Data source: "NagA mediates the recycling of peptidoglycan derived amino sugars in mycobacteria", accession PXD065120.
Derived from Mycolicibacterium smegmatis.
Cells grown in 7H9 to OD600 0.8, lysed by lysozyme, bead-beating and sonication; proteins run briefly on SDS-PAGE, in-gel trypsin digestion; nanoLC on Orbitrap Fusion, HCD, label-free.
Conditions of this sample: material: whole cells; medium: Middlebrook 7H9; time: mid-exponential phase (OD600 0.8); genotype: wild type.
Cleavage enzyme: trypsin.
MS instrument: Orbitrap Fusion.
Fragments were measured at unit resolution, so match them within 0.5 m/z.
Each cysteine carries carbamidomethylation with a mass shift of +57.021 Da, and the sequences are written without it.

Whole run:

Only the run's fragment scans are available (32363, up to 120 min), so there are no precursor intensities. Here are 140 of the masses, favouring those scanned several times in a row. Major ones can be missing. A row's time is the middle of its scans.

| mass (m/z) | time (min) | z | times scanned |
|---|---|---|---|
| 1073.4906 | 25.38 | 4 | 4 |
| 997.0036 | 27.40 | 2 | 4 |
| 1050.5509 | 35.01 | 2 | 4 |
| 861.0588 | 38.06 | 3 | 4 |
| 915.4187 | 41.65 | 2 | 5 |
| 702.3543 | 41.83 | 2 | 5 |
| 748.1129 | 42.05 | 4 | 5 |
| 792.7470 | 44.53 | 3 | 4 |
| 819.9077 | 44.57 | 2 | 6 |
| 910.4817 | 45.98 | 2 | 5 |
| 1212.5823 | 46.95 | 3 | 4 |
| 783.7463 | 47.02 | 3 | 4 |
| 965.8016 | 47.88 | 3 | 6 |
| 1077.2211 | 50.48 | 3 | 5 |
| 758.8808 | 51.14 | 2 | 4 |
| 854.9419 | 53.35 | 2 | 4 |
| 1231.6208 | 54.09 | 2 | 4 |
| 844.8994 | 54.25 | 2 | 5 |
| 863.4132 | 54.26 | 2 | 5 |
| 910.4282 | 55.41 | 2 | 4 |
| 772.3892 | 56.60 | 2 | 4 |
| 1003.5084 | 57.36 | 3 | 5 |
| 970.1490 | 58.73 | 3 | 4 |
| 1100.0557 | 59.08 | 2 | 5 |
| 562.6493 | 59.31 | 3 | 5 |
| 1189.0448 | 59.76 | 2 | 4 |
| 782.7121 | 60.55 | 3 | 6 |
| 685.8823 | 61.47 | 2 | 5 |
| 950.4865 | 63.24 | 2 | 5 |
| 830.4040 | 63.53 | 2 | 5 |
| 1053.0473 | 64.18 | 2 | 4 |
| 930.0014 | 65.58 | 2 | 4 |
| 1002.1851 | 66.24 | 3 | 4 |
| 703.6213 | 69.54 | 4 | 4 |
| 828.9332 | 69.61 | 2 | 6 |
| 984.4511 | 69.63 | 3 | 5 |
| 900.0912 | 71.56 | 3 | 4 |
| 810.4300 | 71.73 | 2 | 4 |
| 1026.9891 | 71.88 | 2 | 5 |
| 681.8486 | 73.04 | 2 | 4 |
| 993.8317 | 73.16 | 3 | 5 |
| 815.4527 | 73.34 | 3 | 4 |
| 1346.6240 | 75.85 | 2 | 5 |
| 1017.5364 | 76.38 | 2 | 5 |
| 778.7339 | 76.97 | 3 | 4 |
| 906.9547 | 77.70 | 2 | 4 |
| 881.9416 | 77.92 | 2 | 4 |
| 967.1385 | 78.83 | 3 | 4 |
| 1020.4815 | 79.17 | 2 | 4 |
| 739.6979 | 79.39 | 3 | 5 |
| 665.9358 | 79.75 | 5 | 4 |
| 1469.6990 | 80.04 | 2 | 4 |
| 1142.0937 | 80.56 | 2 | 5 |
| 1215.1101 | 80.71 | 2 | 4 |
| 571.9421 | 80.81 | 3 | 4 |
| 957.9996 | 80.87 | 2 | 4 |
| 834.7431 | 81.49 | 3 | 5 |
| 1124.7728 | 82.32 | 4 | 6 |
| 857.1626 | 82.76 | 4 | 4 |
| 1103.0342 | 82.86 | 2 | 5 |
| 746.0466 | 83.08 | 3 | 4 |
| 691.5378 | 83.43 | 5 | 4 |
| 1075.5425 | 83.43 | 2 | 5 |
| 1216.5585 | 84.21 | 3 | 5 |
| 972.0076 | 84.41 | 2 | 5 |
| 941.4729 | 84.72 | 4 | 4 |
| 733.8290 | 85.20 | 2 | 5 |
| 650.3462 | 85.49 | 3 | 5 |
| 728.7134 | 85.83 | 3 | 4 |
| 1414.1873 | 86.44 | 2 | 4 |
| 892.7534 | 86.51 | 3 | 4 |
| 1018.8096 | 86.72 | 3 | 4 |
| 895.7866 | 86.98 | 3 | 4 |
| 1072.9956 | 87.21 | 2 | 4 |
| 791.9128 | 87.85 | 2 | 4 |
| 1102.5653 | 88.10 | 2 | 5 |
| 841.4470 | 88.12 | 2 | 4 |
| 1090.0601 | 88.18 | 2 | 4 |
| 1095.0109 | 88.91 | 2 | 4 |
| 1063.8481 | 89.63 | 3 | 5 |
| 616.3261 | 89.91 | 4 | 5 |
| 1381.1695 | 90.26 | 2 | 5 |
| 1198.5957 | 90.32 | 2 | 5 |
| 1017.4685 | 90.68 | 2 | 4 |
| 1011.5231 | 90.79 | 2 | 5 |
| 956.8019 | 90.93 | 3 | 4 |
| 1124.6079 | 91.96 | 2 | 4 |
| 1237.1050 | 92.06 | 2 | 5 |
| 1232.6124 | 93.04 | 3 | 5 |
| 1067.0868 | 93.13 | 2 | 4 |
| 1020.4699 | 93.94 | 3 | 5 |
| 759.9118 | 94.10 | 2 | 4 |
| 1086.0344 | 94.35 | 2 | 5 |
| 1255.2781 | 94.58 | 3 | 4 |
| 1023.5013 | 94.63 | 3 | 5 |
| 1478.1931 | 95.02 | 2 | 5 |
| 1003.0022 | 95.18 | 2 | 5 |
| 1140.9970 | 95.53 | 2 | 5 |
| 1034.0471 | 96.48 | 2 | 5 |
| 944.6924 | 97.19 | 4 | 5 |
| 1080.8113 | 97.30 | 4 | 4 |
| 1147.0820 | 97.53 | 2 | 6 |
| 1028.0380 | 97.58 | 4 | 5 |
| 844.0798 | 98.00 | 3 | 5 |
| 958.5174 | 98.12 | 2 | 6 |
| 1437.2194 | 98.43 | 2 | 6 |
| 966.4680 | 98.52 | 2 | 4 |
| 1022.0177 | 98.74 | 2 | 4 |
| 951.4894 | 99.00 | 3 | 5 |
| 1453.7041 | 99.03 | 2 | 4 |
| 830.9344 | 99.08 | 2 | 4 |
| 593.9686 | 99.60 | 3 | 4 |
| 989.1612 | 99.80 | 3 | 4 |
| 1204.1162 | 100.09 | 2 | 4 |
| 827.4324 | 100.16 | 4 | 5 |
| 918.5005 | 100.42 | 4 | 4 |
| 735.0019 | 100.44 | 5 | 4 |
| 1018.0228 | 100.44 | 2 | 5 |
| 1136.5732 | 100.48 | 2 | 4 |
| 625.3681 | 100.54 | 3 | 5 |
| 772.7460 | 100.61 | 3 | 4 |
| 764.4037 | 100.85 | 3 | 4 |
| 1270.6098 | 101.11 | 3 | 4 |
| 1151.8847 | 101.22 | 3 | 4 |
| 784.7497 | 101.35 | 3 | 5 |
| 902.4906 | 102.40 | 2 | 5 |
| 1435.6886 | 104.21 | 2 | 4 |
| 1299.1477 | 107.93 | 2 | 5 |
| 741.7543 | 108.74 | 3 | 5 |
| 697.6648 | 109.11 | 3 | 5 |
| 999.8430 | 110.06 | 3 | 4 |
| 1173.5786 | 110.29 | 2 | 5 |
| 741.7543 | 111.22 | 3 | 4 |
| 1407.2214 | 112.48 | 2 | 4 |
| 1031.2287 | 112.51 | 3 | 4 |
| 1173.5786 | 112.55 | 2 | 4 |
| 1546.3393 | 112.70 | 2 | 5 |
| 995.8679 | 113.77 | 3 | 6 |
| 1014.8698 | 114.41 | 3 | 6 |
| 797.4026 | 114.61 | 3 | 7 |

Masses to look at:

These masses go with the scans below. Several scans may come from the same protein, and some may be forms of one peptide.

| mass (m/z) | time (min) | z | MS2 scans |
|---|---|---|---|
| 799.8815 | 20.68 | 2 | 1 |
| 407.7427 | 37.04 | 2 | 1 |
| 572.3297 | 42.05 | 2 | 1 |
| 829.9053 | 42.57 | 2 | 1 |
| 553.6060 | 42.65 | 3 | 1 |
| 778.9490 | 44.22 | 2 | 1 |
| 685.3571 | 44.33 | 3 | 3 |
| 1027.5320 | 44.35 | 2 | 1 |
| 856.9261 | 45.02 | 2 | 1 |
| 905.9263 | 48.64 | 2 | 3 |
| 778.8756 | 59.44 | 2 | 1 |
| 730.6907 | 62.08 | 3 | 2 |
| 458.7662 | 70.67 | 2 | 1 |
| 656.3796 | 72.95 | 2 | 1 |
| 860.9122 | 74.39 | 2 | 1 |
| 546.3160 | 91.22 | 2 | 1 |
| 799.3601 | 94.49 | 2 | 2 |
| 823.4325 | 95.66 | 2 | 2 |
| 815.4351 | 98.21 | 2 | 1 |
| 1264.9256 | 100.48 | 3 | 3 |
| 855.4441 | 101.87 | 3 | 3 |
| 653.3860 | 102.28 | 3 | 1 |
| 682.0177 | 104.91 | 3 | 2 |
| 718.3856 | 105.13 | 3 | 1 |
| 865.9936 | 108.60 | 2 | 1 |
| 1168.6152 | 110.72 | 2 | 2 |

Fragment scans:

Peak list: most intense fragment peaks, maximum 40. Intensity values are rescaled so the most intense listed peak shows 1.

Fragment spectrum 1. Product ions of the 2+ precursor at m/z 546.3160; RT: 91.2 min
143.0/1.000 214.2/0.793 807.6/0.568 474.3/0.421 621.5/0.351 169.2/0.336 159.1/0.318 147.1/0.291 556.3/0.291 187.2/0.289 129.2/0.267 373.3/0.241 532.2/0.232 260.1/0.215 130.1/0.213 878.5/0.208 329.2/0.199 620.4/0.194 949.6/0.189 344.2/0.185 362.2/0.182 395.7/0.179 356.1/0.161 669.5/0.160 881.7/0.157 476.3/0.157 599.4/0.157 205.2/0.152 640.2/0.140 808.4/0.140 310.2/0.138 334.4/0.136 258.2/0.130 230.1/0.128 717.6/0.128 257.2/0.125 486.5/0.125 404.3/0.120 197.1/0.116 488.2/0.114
Peaks accounted for: y1 +K at 147.1, y2 +L at 260.1, y3 +L at 373.3, y4 +T at 474.3, y5 +F at 621.5, y6 +W at 807.6, y6^2+ at 404.3, y7 +A at 878.5, y8 +A at 949.6, b2 +AA at 143.0, b3 +A at 214.2, y1-H2O at 129.2, a4 at 257.2, imm W at 159.1, y6 M+1 at 808.4
Peptide call: AAAAWFTLLK (confidence 0.99)

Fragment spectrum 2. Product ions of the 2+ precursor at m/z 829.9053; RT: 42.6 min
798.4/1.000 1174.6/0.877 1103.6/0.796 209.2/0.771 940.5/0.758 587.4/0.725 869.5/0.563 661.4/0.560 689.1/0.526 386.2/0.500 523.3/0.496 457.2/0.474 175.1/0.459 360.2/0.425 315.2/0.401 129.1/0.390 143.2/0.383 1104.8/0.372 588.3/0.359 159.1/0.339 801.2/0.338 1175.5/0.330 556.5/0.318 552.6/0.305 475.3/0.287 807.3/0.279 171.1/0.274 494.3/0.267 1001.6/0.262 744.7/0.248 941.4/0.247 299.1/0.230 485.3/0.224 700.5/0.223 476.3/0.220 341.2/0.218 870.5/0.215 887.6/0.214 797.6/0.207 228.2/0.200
Peaks accounted for: y1 +R at 175.1, y3 +NA at 360.2, y4 +D at 475.3, y6 +SV at 661.4, y7 +H at 798.4, y8 +A at 869.5, y9 +A at 940.5, y10 +Y at 1103.6, y10^2+ at 552.6, y11 +A at 1174.6, b2 +AV at 171.1, b4 +AG at 299.1, b5 +W at 485.3, b6 +A at 556.5, y2-H2O at 228.2, y13-H2O^2+ at 700.5, a2 at 143.2, imm W at 159.1, y8 M+1 at 870.5, y9 M+1 at 941.4, y10 M+1 at 1104.8, y11 M+1 at 1175.5
Peptide call: AVAGWAYAAHSVDNAR (confidence 0.99)

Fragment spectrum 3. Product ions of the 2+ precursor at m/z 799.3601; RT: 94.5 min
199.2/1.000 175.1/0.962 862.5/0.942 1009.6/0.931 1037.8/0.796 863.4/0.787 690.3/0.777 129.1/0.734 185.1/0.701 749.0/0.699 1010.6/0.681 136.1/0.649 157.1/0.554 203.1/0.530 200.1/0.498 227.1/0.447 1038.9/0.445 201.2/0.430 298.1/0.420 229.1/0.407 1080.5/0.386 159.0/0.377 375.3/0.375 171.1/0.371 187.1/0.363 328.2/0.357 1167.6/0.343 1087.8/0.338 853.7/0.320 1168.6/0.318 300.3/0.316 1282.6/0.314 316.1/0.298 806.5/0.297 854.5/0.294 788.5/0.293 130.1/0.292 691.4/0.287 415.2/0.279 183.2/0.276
Peaks accounted for: y3 +SIR at 375.3, y5 +WE at 690.3, y7 +GD at 862.5, y8 +F at 1009.6, y9 +A at 1080.5, y10 +S at 1167.6, y11 +D at 1282.6, b2 +SD at 203.1, b3 +L at 316.1, y1-H2O at 157.1, y6-NH3 at 788.5, b2-H2O at 185.1, b3-H2O at 298.1, y1 or a2 at 175.1, imm W at 159.0, y5 M+1 at 691.4, y8 M+1 at 1010.6, y10 M+1 at 1168.6
Peptide call: SDLDSAFGDWESIR (confidence 0.99)

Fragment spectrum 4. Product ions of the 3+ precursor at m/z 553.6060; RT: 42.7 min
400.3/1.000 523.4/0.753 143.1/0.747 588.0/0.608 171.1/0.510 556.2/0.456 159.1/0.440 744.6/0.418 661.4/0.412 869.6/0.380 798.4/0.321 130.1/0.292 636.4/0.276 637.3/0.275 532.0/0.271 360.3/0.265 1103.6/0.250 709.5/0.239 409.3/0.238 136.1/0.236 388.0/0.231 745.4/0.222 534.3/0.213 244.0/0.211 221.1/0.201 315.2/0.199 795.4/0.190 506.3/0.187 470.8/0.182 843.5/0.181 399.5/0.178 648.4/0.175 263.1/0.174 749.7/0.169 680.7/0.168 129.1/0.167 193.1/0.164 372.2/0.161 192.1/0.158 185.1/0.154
Same neutral mass as scan 2, at another charge and at about the same time. Shared peaks include scan 2's b2, b6, y3, y6, y7, y8 and y10.
Peaks accounted for: y3 +NAR at 360.3, y6 +SVD at 661.4, y7 +H at 798.4, y8 +A at 869.6, y9^2+ +A at 470.8, y10 +Y at 1103.6, y11^2+ +A at 588.0, y12^2+ +W at 680.7, y13^2+ +G at 709.5, y14^2+ +A at 744.6, b2 +AV at 171.1, b6 at 556.2, b11-H2O^2+ at 534.3, a2 at 143.1, imm Y at 136.1, imm W at 159.1
Peptide call: AVAGWAYAAHSVDNAR (confidence 0.99)

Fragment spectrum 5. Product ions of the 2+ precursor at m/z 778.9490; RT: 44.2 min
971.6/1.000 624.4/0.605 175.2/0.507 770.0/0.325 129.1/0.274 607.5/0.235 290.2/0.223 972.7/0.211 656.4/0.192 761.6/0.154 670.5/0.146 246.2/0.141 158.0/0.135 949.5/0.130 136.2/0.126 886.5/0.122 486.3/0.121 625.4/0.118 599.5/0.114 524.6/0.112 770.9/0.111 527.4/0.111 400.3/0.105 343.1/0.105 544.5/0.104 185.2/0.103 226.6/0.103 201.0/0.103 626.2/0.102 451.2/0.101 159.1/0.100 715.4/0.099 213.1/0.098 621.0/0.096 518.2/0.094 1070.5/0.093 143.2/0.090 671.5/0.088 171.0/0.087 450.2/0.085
Peaks accounted for: y1 +R at 175.2, y2 +A at 246.2, y5 +PLA at 527.4, y6 +P at 624.4, y7 +H at 761.6, y9 +PI at 971.6, y9^2+ at 486.3, b2 +LA at 185.2, b4 +NT at 400.3, b13^2+ at 656.4, y1-NH3 at 158.0, b12^2+ or y12-H2O^2+ at 621.0, p-H2O^2+ at 770.0, y6 M+1 at 625.4, y9 M+1 at 972.7
Peptide call: LANTSVPIHPPLAAR (confidence 0.99)

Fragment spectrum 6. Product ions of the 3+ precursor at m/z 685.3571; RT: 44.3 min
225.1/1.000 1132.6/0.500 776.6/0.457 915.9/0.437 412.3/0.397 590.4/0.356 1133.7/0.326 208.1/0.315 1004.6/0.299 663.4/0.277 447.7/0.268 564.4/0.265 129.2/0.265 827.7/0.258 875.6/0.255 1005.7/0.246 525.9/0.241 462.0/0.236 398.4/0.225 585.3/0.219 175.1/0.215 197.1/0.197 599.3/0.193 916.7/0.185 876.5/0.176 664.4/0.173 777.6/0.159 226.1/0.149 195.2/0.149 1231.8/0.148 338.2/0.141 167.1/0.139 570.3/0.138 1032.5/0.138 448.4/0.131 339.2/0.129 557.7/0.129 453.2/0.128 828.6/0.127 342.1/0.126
Peaks accounted for: y1 +R at 175.1, y4 +QNF at 564.4, y5 +V at 663.4, y6 +I at 776.6, y7 +V at 875.6, y8 +E at 1004.6, y9 +Q at 1132.6, y10 +V at 1231.8, y15^2+ at 915.9, b2 +SH at 225.1, b7^2+ at 412.3, b8^2+ +V at 462.0, b9^2+ +Q at 525.9, b10^2+ +E at 590.4, a2 at 197.1, b8-NH3^2+ or b8-H2O^2+ at 453.2, y6 M+1 at 777.6, y7 M+1 at 876.5, y9 M+1 at 1133.7
Peptide call: SHKEFGHVQEVIVQNFR (confidence 0.99)

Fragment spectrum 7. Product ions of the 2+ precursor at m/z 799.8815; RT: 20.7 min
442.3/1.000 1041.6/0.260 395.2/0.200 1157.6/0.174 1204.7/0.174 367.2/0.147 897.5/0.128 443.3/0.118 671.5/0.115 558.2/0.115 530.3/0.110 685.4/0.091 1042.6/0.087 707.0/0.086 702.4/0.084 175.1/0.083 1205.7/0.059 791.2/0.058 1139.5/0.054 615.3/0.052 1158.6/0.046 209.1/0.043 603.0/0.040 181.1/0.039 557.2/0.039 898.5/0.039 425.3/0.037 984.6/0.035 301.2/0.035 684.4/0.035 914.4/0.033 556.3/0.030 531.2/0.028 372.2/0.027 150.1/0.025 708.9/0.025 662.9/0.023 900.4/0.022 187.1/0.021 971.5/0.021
Peaks accounted for: y1 +R at 175.1, y4 +PAV at 442.3, y6 +KD at 685.4, y8 +PD at 897.5, y9 +S at 984.6, y10 +G at 1041.6, y11 +Y at 1204.7, y11^2+ at 603.0, y12^2+ +H at 671.5, y13^2+ +A at 707.0, b2 +GE at 187.1, b4 +AH at 395.2, b5 +Y at 558.2, b6 +G at 615.3, b7 +S at 702.4, b9 +PD at 914.4, b11 +KD at 1157.6, y4-NH3 at 425.3, b7-H2O at 684.4, b11-H2O at 1139.5, a4 at 367.2, a5 at 530.3, p-H2O^2+ at 791.2, y4 M+1 at 443.3, y8 M+1 at 898.5, b11 M+1 at 1158.6, y11 M+1 at 1205.7
Peptide call: GEAHYGSPDKDPAVR (confidence 0.99)

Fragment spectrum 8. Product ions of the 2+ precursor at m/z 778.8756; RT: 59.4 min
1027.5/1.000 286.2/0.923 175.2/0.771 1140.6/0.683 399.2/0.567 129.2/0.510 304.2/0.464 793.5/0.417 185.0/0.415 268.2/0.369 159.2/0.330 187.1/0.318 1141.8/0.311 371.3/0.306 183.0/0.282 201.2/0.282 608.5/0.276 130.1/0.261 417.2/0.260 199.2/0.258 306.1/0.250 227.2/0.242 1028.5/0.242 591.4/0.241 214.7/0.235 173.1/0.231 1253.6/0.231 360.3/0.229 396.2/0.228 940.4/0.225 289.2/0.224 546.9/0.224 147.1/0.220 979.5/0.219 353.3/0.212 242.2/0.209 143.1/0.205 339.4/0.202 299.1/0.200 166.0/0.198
Peaks accounted for: y5 at 591.4, y7 +SD at 793.5, y8 +F at 940.4, y9 +S at 1027.5, y10 +I at 1140.6, y11 +I at 1253.6, b3 +TTT at 304.2, b4 +I at 417.2, b3-H2O at 286.2, y1 or a2 at 175.2, y9 M+1 at 1028.5, y10 M+1 at 1141.8
Peptide call: TTTIISFSDDETAR (confidence 0.99)

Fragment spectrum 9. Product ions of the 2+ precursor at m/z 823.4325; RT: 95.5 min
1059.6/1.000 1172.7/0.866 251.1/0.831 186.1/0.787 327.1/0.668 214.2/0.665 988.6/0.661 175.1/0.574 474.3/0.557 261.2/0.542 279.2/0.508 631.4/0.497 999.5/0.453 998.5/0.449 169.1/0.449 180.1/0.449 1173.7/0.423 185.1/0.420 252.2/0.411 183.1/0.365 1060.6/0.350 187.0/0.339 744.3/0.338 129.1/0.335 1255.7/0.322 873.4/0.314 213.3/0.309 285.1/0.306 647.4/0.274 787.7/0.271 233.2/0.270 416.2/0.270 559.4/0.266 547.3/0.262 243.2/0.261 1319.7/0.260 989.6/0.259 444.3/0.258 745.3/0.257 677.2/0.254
Peaks accounted for: y1 +R at 175.1, y4 +GLA at 416.2, y6 +QS at 631.4, y7 +I at 744.3, y8 +E at 873.4, y9 +D at 988.6, y10 +A at 1059.6, y11 +I at 1172.7, y12 +M[Oxidation] at 1319.7, b2 +NV at 214.2, b3 +L at 327.1, b4 +M[Oxidation] at 474.3, b9-NH3 at 998.5, a2 at 186.1, a5 at 559.4, y9 M+1 at 989.6, y10 M+1 at 1060.6, y11 M+1 at 1173.7
Peptide call: NVLM[Oxidation]IADEIQSGLAR (confidence 0.99)

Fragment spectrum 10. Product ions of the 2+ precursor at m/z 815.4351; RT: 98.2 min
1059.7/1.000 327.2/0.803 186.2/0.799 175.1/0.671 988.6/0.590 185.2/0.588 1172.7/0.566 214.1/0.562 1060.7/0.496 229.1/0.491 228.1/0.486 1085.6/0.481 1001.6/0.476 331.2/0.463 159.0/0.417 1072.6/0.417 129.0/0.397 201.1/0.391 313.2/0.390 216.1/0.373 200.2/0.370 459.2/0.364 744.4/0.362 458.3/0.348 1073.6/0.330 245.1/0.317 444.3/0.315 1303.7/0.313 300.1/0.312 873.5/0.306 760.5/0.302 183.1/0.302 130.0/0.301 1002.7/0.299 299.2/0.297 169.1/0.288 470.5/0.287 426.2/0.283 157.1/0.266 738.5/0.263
Against scan 9, the neutral mass is about 15.99 Da lighter. The peaks in common include that scan's b2, b3, y1, y7, y8, y9, y10 and y11. Moved by the same mass: that scan's b4 to 458.3, y12 to 1303.7.
Peaks accounted for: y1 +R at 175.1, y7 at 744.4, y8 +E at 873.5, y9 +D at 988.6, y10 +A at 1059.7, y11 +I at 1172.7, y12 +M at 1303.7, b2 +NV at 214.1, b3 +L at 327.2, b4 +M at 458.3, y1-H2O at 157.1, y2-H2O at 228.1, a2 at 186.2, a3 at 299.2, y10 M+1 at 1060.7
Peptide call: NVLMIADEIQSGLAR (confidence 0.99)

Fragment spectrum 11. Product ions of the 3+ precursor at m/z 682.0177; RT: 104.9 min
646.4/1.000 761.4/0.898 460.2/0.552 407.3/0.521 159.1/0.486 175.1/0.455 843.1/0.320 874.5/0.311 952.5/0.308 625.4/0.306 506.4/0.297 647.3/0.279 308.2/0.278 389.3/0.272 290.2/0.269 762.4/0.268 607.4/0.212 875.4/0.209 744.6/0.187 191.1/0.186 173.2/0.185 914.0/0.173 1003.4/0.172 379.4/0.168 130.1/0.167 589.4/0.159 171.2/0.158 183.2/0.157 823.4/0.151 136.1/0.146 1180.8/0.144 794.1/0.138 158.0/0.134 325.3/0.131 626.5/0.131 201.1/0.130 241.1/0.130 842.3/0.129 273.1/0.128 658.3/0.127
Peaks accounted for: y1 +R at 175.1, y2 +D at 290.2, y3 +V at 389.3, y4 +A at 460.2, y5 +W at 646.4, y6 +D at 761.4, y7 +I at 874.5, y8 +E at 1003.4, b6 at 625.4, y1-NH3 at 158.0, y2-NH3 at 273.1, b2-H2O at 201.1, b6-H2O at 607.4, a2 at 191.1, imm W at 159.1, b6 M+1 at 626.5, y5 M+1 at 647.3, y6 M+1 at 762.4, y7 M+1 at 875.4
Peptide call: FAPPLVVTSEEIDWAVDR (confidence 0.99)

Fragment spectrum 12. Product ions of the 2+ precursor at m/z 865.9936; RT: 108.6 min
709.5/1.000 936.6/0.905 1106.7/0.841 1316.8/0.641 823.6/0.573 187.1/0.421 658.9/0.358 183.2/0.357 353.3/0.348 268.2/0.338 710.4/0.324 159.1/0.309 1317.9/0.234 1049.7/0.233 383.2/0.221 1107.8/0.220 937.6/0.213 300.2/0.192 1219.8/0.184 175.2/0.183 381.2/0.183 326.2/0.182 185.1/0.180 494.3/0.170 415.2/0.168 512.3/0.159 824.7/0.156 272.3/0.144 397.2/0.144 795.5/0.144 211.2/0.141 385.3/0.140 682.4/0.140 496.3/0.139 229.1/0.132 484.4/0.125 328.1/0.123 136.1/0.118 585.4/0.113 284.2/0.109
Peaks accounted for: y3 +LRP at 385.3, y4 +V at 484.4, y7 +PGA at 709.5, y8 +N at 823.6, y9 +L at 936.6, y10 +I at 1049.7, y11 +G at 1106.7, y12 +L at 1219.8, y13 +P at 1316.8, y13^2+ at 658.9, b2 +DA at 187.1, b3 +L at 300.2, b4 +D at 415.2, b5 +P at 512.3, b7 +LG at 682.4, b8 +I at 795.5, b4-H2O at 397.2, b5-H2O at 494.3, a2 at 159.1, y2 or a3 at 272.3, y7 M+1 at 710.4, y8 M+1 at 824.7, y9 M+1 at 937.6, y11 M+1 at 1107.8, y13 M+1 at 1317.9
Peptide call: DALDPLGILNPGAVLRP (confidence 0.99)

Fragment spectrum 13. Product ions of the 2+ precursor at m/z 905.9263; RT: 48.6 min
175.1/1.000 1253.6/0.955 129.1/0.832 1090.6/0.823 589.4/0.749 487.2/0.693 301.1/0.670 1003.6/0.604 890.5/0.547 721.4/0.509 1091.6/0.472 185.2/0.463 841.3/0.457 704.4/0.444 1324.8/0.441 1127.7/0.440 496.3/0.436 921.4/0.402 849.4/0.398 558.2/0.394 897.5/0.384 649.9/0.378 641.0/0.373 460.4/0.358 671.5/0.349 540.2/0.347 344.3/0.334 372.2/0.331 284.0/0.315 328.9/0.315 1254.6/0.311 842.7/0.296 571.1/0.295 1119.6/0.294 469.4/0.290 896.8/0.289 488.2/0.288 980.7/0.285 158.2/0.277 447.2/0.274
Peaks accounted for: y1 +R at 175.1, y4 +VAD at 460.4, y5 +E at 589.4, y6 +D at 704.4, y8 +SV at 890.5, y9 +L at 1003.6, y10 +S at 1090.6, y11 +Y at 1253.6, y12 +A at 1324.8, b3 +KGD at 301.1, b4 +A at 372.2, b5 +D at 487.2, b6 +A at 558.2, b7 +Y at 721.4, b9 +SL at 921.4, y5-H2O at 571.1, b5-H2O at 469.4, b6-H2O at 540.2, a2 at 158.2, p-H2O^2+ at 896.8, b5 M+1 at 488.2, y10 M+1 at 1091.6, y11 M+1 at 1254.6
Peptide call: KGDADAYSLSVDEVADR (confidence 0.99)

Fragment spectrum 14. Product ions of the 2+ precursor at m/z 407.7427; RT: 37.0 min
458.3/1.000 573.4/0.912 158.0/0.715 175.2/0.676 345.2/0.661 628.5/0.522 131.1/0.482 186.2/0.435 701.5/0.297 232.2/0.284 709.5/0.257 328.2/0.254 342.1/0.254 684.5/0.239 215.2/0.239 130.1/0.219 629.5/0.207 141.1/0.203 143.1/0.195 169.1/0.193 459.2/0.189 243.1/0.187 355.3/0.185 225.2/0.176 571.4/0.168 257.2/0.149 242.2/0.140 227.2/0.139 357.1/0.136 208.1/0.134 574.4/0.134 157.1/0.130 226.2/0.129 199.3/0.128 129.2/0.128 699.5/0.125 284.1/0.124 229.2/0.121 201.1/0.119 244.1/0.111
Peaks accounted for: y1 +R at 175.2, y2 +G at 232.2, y3 +I at 345.2, y4 +L at 458.3, y5 +D at 573.4, y6 +Q at 701.5, b2 +LQ at 242.2, b3 +D at 357.1, y1-H2O at 157.1, y2-NH3 at 215.2, b2-NH3 at 225.2, y4 M+1 at 459.2, y5 M+1 at 574.4
Peptide call: LQDLIGR (confidence 0.99)

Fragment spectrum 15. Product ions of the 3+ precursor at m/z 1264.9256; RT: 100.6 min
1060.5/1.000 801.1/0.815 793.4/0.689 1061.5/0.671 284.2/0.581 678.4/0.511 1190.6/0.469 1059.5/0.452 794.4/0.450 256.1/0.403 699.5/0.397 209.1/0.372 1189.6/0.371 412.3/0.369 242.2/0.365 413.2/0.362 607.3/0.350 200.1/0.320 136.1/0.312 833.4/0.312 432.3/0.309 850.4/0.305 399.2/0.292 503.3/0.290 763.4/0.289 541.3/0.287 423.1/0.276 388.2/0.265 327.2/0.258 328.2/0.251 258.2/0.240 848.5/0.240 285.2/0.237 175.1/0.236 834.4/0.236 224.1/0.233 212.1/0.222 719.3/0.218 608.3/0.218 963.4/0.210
Peaks accounted for: y1 +R at 175.1, y4 +SLG at 432.3, y7 +ASE at 719.3, y8 +E at 848.5, y9 +D at 963.4, y10 +P at 1060.5, y11 +E at 1189.6, y14^2+ +PWQ at 801.1, b2 +AH at 209.1, b4 +VD at 423.1, b4^2+ at 212.1, b6 +AL at 607.3, b7 +A at 678.4, b8 +D at 793.4, b10^2+ +PD at 503.3, b14^2+ at 699.5, y3-H2O at 327.2, b8-H2O^2+ at 388.2, imm Y at 136.1, b8 M+1 at 794.4, y10 M+1 at 1061.5
Peptide call: AHVDALADPDTGYALDVNPSGLPWQEPDEASESLGR (confidence 0.90)

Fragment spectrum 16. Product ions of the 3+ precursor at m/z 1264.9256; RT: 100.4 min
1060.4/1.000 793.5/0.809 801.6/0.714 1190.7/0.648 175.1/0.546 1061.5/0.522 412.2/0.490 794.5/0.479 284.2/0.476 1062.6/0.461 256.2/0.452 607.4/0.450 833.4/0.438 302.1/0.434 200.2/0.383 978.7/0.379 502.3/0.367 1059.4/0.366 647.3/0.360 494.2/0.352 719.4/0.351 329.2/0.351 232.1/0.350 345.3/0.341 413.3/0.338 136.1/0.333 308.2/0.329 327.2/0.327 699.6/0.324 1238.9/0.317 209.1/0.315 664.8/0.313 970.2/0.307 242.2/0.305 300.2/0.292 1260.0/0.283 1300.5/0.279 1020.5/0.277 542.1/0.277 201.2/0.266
The same precursor as scan 15 and at about the same time. Shared peaks include that scan's b2, b6, b8, b14^2+, y1, y7 and y10.
Peaks accounted for: y1 +R at 175.1, y2 +G at 232.1, y3 +L at 345.3, y7 at 719.4, y10 +PDE at 1060.4, b2 +AH at 209.1, b3 +V at 308.2, b5 +DA at 494.2, b6 +L at 607.4, b8 +AD at 793.5, b14^2+ at 699.6, b24^2+ at 1238.9, y3-H2O at 327.2, y12-NH3 at 1300.5, imm Y at 136.1, b8 M+1 at 794.5, y10 M+1 at 1061.5
Peptide call: AHVDALADPDTGYALDVNPSGLPWQEPDEASESLGR (confidence 0.90)

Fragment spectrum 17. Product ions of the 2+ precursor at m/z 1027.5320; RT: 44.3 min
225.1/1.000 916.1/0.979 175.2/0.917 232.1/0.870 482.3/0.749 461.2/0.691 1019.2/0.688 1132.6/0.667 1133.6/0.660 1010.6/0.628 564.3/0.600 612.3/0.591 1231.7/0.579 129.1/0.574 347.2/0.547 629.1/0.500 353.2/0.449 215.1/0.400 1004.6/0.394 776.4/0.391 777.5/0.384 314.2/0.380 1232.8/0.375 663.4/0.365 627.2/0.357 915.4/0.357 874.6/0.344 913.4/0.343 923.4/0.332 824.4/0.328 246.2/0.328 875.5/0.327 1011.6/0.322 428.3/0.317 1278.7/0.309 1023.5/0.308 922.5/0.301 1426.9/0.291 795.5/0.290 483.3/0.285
Same neutral mass as scan 6, in a different charge state and at about the same time. Shared peaks include that scan's b2, y1, y4, y5, y6, y8, y9 and y10.
Peaks accounted for: y1 +R at 175.2, y4 +QNF at 564.3, y5 +V at 663.4, y6 +I at 776.4, y8 +EV at 1004.6, y9 +Q at 1132.6, y10 +V at 1231.7, b2 +SH at 225.1, b3 +K at 353.2, b4 +E at 482.3, b8 at 922.5, b11 +QEV at 1278.7, b5-NH3 at 612.3, a7 at 795.5, b4 M+1 at 483.3, y10 M+1 at 1232.8
Peptide call: SHKEFGHVQEVIVQNFR (confidence 0.99)

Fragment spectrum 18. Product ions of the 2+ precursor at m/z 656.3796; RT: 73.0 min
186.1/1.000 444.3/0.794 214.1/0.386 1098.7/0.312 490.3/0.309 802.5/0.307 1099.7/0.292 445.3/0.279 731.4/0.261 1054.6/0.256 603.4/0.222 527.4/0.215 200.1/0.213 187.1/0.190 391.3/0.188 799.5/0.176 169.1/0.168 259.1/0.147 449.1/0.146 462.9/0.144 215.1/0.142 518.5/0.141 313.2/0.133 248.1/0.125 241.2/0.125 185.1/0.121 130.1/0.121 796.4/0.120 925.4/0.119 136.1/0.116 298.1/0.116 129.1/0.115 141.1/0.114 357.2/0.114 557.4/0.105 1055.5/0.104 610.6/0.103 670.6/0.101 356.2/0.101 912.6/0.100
Peaks accounted for: y2 +TK at 248.1, y4 +PV at 444.3, y5 +L at 557.4, y6 +L at 670.6, y7 +E at 799.5, y8 +I at 912.6, y10 +GE at 1098.7, b2 +NV at 214.1, y1-H2O at 129.1, y1-NH3 at 130.1, y7-H2O^2+ at 391.3, a2 at 186.1, y4 M+1 at 445.3
Peptide call: NVGEIELLPVTK (confidence 0.99)

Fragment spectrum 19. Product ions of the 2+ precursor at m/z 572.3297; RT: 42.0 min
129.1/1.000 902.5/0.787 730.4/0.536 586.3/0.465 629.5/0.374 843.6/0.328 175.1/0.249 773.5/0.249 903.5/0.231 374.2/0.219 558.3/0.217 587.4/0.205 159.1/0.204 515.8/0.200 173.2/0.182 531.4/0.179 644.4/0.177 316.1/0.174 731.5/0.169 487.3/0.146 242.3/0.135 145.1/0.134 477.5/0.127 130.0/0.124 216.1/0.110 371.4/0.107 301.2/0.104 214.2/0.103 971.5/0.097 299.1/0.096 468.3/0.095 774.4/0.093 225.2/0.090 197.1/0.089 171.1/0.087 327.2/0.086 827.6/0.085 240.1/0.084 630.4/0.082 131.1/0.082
Peaks accounted for: y1 +R at 175.1, y4 +GAA at 374.2, y5 +L at 487.3, y6 +A at 558.3, y7 +A at 629.5, y8 +T at 730.4, y9 +L at 843.6, y10 +Q at 971.5, b2 +TA at 173.2, b3 +Q at 301.2, b6 +LTA at 586.3, b9 +ALG at 827.6, a2 at 145.1, b6 M+1 at 587.4, y7 M+1 at 630.4, y8 M+1 at 731.5
Peptide call: TAQLTAALGAAR (confidence 0.99)

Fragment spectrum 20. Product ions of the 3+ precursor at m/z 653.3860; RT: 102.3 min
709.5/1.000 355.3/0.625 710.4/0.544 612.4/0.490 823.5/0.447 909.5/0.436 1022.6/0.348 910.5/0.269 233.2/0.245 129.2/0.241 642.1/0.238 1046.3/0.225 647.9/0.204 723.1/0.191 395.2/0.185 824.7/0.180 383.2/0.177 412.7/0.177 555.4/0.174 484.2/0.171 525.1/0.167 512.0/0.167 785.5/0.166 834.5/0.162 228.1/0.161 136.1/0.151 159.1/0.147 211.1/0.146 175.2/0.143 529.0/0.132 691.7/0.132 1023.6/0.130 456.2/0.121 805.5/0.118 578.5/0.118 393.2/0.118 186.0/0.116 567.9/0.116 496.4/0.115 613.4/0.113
Compared with scan 12, the neutral mass is about 227.16 Da heavier. Shared peaks include scan 12's y7 and y8. Shifted by that mass: scan 12's b7 to 909.5 (b9 here), b8 to 1022.6 (b10 here), y3 to 612.4 (y6 here).
Peaks accounted for: y5 at 555.4, y6 +G at 612.4, y7 +P at 709.5, y7^2+ at 355.3, y8 +N at 823.5, b2 +VK at 228.1, b9 at 909.5, b10 +I at 1022.6, b10^2+ at 512.0, y8-H2O at 805.5, b2-NH3 at 211.1, b8-H2O at 834.5, y6 M+1 at 613.4, y7 M+1 at 710.4, y8 M+1 at 824.7, b9 M+1 at 910.5, b10 M+1 at 1023.6
Peptide call: VKDALDPLGILNPGAVLRP (confidence 0.99)

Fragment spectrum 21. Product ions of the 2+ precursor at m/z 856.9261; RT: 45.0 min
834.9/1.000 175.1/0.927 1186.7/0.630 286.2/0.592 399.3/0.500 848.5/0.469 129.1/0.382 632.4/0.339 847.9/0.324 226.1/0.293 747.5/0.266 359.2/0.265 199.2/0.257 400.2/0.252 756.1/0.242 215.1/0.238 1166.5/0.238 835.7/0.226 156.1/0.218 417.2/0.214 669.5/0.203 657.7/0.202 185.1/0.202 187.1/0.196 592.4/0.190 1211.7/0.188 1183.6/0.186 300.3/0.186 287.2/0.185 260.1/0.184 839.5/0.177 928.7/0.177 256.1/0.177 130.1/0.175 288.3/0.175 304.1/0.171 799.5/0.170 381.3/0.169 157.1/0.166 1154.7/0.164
Against scan 8, the neutral mass is about 156.10 Da heavier. Shared peaks include that scan's b3 and b4. Shifted by that mass: scan 8's y5 to 747.5 (y6 here), y9 to 1183.6 (y10 here).
Peaks accounted for: y5 at 632.4, y6 +D at 747.5, y10 at 1183.6, y10^2+ at 592.4, y13^2+ +TII at 756.1, b3 +TTT at 304.1, b4 +I at 417.2, y10-NH3 at 1166.5, b2-H2O at 185.1, b3-H2O at 286.2, b4-H2O at 399.3, y1 or a2 at 175.1, p-H2O^2+ at 847.9
Peptide call: TTTIISFSDDETARR (confidence 0.99)

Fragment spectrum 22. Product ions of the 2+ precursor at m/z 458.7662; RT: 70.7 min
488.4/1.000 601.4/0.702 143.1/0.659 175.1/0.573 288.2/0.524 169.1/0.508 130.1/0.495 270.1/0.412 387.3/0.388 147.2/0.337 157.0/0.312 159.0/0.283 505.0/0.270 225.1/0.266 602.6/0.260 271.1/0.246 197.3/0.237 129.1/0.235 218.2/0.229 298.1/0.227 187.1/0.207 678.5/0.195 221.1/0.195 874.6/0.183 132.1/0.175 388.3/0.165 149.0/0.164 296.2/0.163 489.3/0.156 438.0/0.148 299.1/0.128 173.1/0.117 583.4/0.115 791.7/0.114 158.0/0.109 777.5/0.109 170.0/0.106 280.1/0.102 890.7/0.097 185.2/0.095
Peaks accounted for: y1 +R at 175.1, y2 +L at 288.2, y3 +V at 387.3, y4 +T at 488.4, y5 +L at 601.4, y1-H2O at 157.0, y2-H2O at 270.1, y5-H2O at 583.4, b2-H2O at 298.1, imm W at 159.0, y4 M+1 at 489.3
Peptide call: EWLTVLR (confidence 0.99)

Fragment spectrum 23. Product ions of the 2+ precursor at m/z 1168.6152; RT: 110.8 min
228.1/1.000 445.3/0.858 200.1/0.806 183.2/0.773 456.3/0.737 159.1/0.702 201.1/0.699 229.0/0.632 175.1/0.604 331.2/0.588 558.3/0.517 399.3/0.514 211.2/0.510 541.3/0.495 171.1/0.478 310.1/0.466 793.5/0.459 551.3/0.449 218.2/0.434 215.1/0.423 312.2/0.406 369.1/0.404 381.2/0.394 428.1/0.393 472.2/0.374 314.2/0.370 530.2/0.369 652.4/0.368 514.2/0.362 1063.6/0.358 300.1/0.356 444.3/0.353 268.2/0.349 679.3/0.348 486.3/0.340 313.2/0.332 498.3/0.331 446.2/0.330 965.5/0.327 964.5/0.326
Peaks accounted for: y1 +R at 175.1, y5 at 679.3, y8 +ATI at 964.5, y9 +V at 1063.6, b2 +PI at 211.2, b3 +T at 312.2, b4 +S at 399.3, b5 +S at 486.3, b4-H2O at 381.2, a2 at 183.2
Peptide call: PITSSTLTEEDVVATIEYLVR (confidence 0.90)

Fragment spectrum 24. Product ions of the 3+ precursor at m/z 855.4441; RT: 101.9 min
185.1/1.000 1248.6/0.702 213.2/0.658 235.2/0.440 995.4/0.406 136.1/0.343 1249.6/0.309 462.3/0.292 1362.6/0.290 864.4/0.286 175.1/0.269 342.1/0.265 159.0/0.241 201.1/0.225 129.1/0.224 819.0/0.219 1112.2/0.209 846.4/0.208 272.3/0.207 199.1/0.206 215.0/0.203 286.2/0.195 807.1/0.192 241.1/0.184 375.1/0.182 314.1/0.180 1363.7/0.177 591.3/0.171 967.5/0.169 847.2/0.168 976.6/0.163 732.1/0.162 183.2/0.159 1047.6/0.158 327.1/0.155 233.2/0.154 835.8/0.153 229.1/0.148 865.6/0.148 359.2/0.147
Peaks accounted for: y1 +R at 175.1, y3 +LS at 375.1, y5 +SE at 591.3, y7 +SW at 864.4, y8 +M at 995.4, y11 +PGV at 1248.6, y12 +N at 1362.6, y14^2+ +HL at 807.1, y19^2+ at 1047.6, y20^2+ +E at 1112.2, b2 +VL at 213.2, b3 +E at 342.1, a2 at 185.1, y7-H2O or y15-H2O^2+ at 846.4, imm W at 159.0, y11 M+1 at 1249.6, y12 M+1 at 1363.7
Peptide call: VLEETGLLPHLNPGVMSWSELSR (confidence 0.99)

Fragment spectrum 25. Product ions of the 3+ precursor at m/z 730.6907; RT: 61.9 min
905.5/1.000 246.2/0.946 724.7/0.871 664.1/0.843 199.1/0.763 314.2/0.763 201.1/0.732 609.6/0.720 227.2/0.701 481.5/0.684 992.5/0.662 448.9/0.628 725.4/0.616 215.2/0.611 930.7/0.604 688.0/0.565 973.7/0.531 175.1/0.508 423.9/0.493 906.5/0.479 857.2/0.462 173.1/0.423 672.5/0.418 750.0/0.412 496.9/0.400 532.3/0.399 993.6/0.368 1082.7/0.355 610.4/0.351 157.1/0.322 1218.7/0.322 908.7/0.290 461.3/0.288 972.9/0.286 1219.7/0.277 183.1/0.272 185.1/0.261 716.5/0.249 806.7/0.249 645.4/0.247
Peaks accounted for: y1 +R at 175.1, y2 +A at 246.2, y6^2+ at 423.9, y10^2+ at 672.5, y10^3+ at 448.9, y17^3+ at 688.0, b2 +EA at 201.1, b3 +L at 314.2, b4 +F at 461.3, b15^2+ at 908.7, b16^2+ +E at 972.9, y1-H2O at 157.1, b2-H2O at 183.1, a2 at 173.1, p-H2O^3+ at 724.7
Peptide call: EALFTLGDRPEDRWEEAR (confidence 0.90)

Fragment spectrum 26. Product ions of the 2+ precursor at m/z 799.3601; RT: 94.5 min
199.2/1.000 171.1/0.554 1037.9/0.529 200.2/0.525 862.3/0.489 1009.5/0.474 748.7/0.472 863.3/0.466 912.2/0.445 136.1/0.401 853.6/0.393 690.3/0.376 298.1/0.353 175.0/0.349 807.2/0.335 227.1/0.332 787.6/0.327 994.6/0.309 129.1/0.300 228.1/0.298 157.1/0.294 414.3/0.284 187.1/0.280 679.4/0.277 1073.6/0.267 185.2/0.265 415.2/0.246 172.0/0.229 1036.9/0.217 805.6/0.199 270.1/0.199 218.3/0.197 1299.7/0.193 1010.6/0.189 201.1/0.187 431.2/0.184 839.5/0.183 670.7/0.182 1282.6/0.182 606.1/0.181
The same precursor as scan 3 and at about the same time. Recurring here: that scan's y5, y7, y8 and y11.
Peaks accounted for: y5 at 690.3, y6 +D at 805.6, y7 +G at 862.3, y8 +F at 1009.5, y11 +DSA at 1282.6, b4 at 431.2, y1-H2O at 157.1, y2-H2O at 270.1, b2-H2O at 185.2, b3-H2O at 298.1, y1 or a2 at 175.0, y8 M+1 at 1010.6
Peptide call: SDLDSAFGDWESIR (confidence 0.99)

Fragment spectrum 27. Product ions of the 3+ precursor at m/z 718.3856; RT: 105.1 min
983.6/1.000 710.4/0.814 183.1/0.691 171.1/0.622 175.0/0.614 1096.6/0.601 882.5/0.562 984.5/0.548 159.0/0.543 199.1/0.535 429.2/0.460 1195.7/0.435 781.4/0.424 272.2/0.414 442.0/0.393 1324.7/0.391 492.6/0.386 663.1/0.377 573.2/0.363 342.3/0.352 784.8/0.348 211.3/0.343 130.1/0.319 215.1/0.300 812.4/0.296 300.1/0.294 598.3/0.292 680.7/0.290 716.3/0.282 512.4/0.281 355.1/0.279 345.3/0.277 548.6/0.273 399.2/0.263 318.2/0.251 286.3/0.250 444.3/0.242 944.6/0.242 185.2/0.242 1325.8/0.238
Peaks accounted for: y1 +R at 175.0, y3 +GL at 345.3, y4 +V at 444.3, y5 +E at 573.2, y6 +H at 710.4, y7 +A at 781.4, y8 +T at 882.5, y9 +T at 983.6, y9^2+ at 492.6, y10 +I at 1096.6, y10^2+ at 548.6, y11 +V at 1195.7, y11^2+ at 598.3, y12 +E at 1324.7, y12^2+ at 663.1, y14^2+ +WI at 812.4, y18^3+ at 680.7, b2 +LP at 211.3, b4 +TS at 399.2, b6 +MW at 716.3, b5-H2O at 512.4, a2 at 183.1, imm W at 159.0, y9 M+1 at 984.5, y12 M+1 at 1325.8
Peptide call: LPTSMWIEVITTAHEVGLR (confidence 0.99)

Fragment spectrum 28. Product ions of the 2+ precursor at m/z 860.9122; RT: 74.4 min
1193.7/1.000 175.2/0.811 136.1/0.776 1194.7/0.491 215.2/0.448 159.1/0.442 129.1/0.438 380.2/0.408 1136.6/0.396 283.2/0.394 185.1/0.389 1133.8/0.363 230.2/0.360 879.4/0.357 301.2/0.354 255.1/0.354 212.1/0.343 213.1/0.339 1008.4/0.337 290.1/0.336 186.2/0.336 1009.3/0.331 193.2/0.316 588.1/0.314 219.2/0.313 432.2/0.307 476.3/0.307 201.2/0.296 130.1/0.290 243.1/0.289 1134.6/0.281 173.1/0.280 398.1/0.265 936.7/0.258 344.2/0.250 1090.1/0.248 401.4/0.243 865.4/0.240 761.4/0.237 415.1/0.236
Peaks accounted for: y1 +R at 175.2, y4 +TIS at 476.3, y7 +MEE at 865.4, y10 +GTL at 1136.6, y11 +G at 1193.7, b5 at 415.1, b4-NH3 at 283.2, b5-NH3 at 398.1, y11 M+1 at 1194.7
Peptide call: GGANDLGGTLMEETISR (confidence 0.90)

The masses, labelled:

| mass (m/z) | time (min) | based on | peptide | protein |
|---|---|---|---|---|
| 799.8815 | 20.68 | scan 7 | GEAHYGSPDKDPAVR | FO synthase (A0R2I4) |
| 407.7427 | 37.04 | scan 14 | LQDLIGR | ornithine aminotransferase (I7G3X8) |
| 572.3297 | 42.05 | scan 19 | TAQLTAALGAAR | Pyridoxal phosphate homeostasis protein (A0R009) |
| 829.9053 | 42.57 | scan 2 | AVAGWAYAAHSVDNAR | Pyridoxal phosphate homeostasis protein (A0R009) |
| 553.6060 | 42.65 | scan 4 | AVAGWAYAAHSVDNAR | Pyridoxal phosphate homeostasis protein (A0R009) |
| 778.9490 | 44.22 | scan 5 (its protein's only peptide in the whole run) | LANTSVPIHPPLAAR | Nitroreductase family protein (A0R5N9) (rests on one peptide) |
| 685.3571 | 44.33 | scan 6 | SHKEFGHVQEVIVQNFR | FO synthase (A0R2I4) |
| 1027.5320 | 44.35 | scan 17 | SHKEFGHVQEVIVQNFR | FO synthase (A0R2I4) |
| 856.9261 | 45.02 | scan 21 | TTTIISFSDDETARR | ornithine aminotransferase (I7G3X8) |
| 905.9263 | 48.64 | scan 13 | KGDADAYSLSVDEVADR | FO synthase (A0R2I4) |
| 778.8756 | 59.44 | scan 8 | TTTIISFSDDETAR | ornithine aminotransferase (I7G3X8) |
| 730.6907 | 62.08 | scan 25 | EALFTLGDRPEDRWEEAR | FO synthase (A0R2I4) |
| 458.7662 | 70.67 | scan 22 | EWLTVLR | FO synthase (A0R2I4) |
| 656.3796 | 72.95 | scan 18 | NVGEIELLPVTK | Pyridoxal phosphate homeostasis protein (A0R009) |
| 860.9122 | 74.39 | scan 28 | GGANDLGGTLMEETISR | FO synthase (A0R2I4) |
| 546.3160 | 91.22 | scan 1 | AAAAWFTLLK | Uncharacterized protein (I7GC61) |
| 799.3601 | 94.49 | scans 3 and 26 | SDLDSAFGDWESIR | FO synthase (A0R2I4) |
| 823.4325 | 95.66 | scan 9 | NVLM[Oxidation]IADEIQSGLAR | ornithine aminotransferase (I7G3X8) |
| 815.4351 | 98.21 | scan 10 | NVLMIADEIQSGLAR | ornithine aminotransferase (I7G3X8) |
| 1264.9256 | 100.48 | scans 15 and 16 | AHVDALADPDTGYALDVNPSGLPWQEPDEASESLGR | FO synthase (A0R2I4) |
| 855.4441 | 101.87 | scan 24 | VLEETGLLPHLNPGVMSWSELSR | FO synthase (A0R2I4) |
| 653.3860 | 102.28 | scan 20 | VKDALDPLGILNPGAVLRP | Glycolate oxidase FAD-linked subunit (I7F576) |
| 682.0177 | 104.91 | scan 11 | FAPPLVVTSEEIDWAVDR | ornithine aminotransferase (I7G3X8) |
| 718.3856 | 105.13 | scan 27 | LPTSMWIEVITTAHEVGLR | FO synthase (A0R2I4) |
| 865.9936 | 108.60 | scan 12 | DALDPLGILNPGAVLRP | Glycolate oxidase FAD-linked subunit (I7F576) |
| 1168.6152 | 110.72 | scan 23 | PITSSTLTEEDVVATIEYLVR | rpoB |

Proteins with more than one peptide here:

- Scans 2, 4, 18 and 19: 3 peptides of Pyridoxal phosphate homeostasis protein (MSMEG_4220, A0R009). These scans cover residues 23-34, 47-58 and 115-130 of its 291 residues.
- Scans 3, 6, 7, 13, 15, 16, 17, 22, 24, 25, 26, 27 and 28: 10 peptides of FO synthase (MSMEG_5126, A0R2I4). These scans cover residues 159-176, 198-220, 244-258, 297-313, 429-464, 482-495, 589-605, 669-675, 703-721 and 820-836 of its 874 residues.
- Scans 8, 9, 10, 11, 14 and 21: 5 peptides of ornithine aminotransferase (MSMEI_1378, I7G3X8). These scans cover residues 172-186, 247-261, 350-356 and 403-420 of its 430 residues.
- Scans 12 and 20: 2 peptides of Glycolate oxidase FAD-linked subunit (MSMEI_0294, I7F576). These scans cover residues 437-455 of its 455 residues.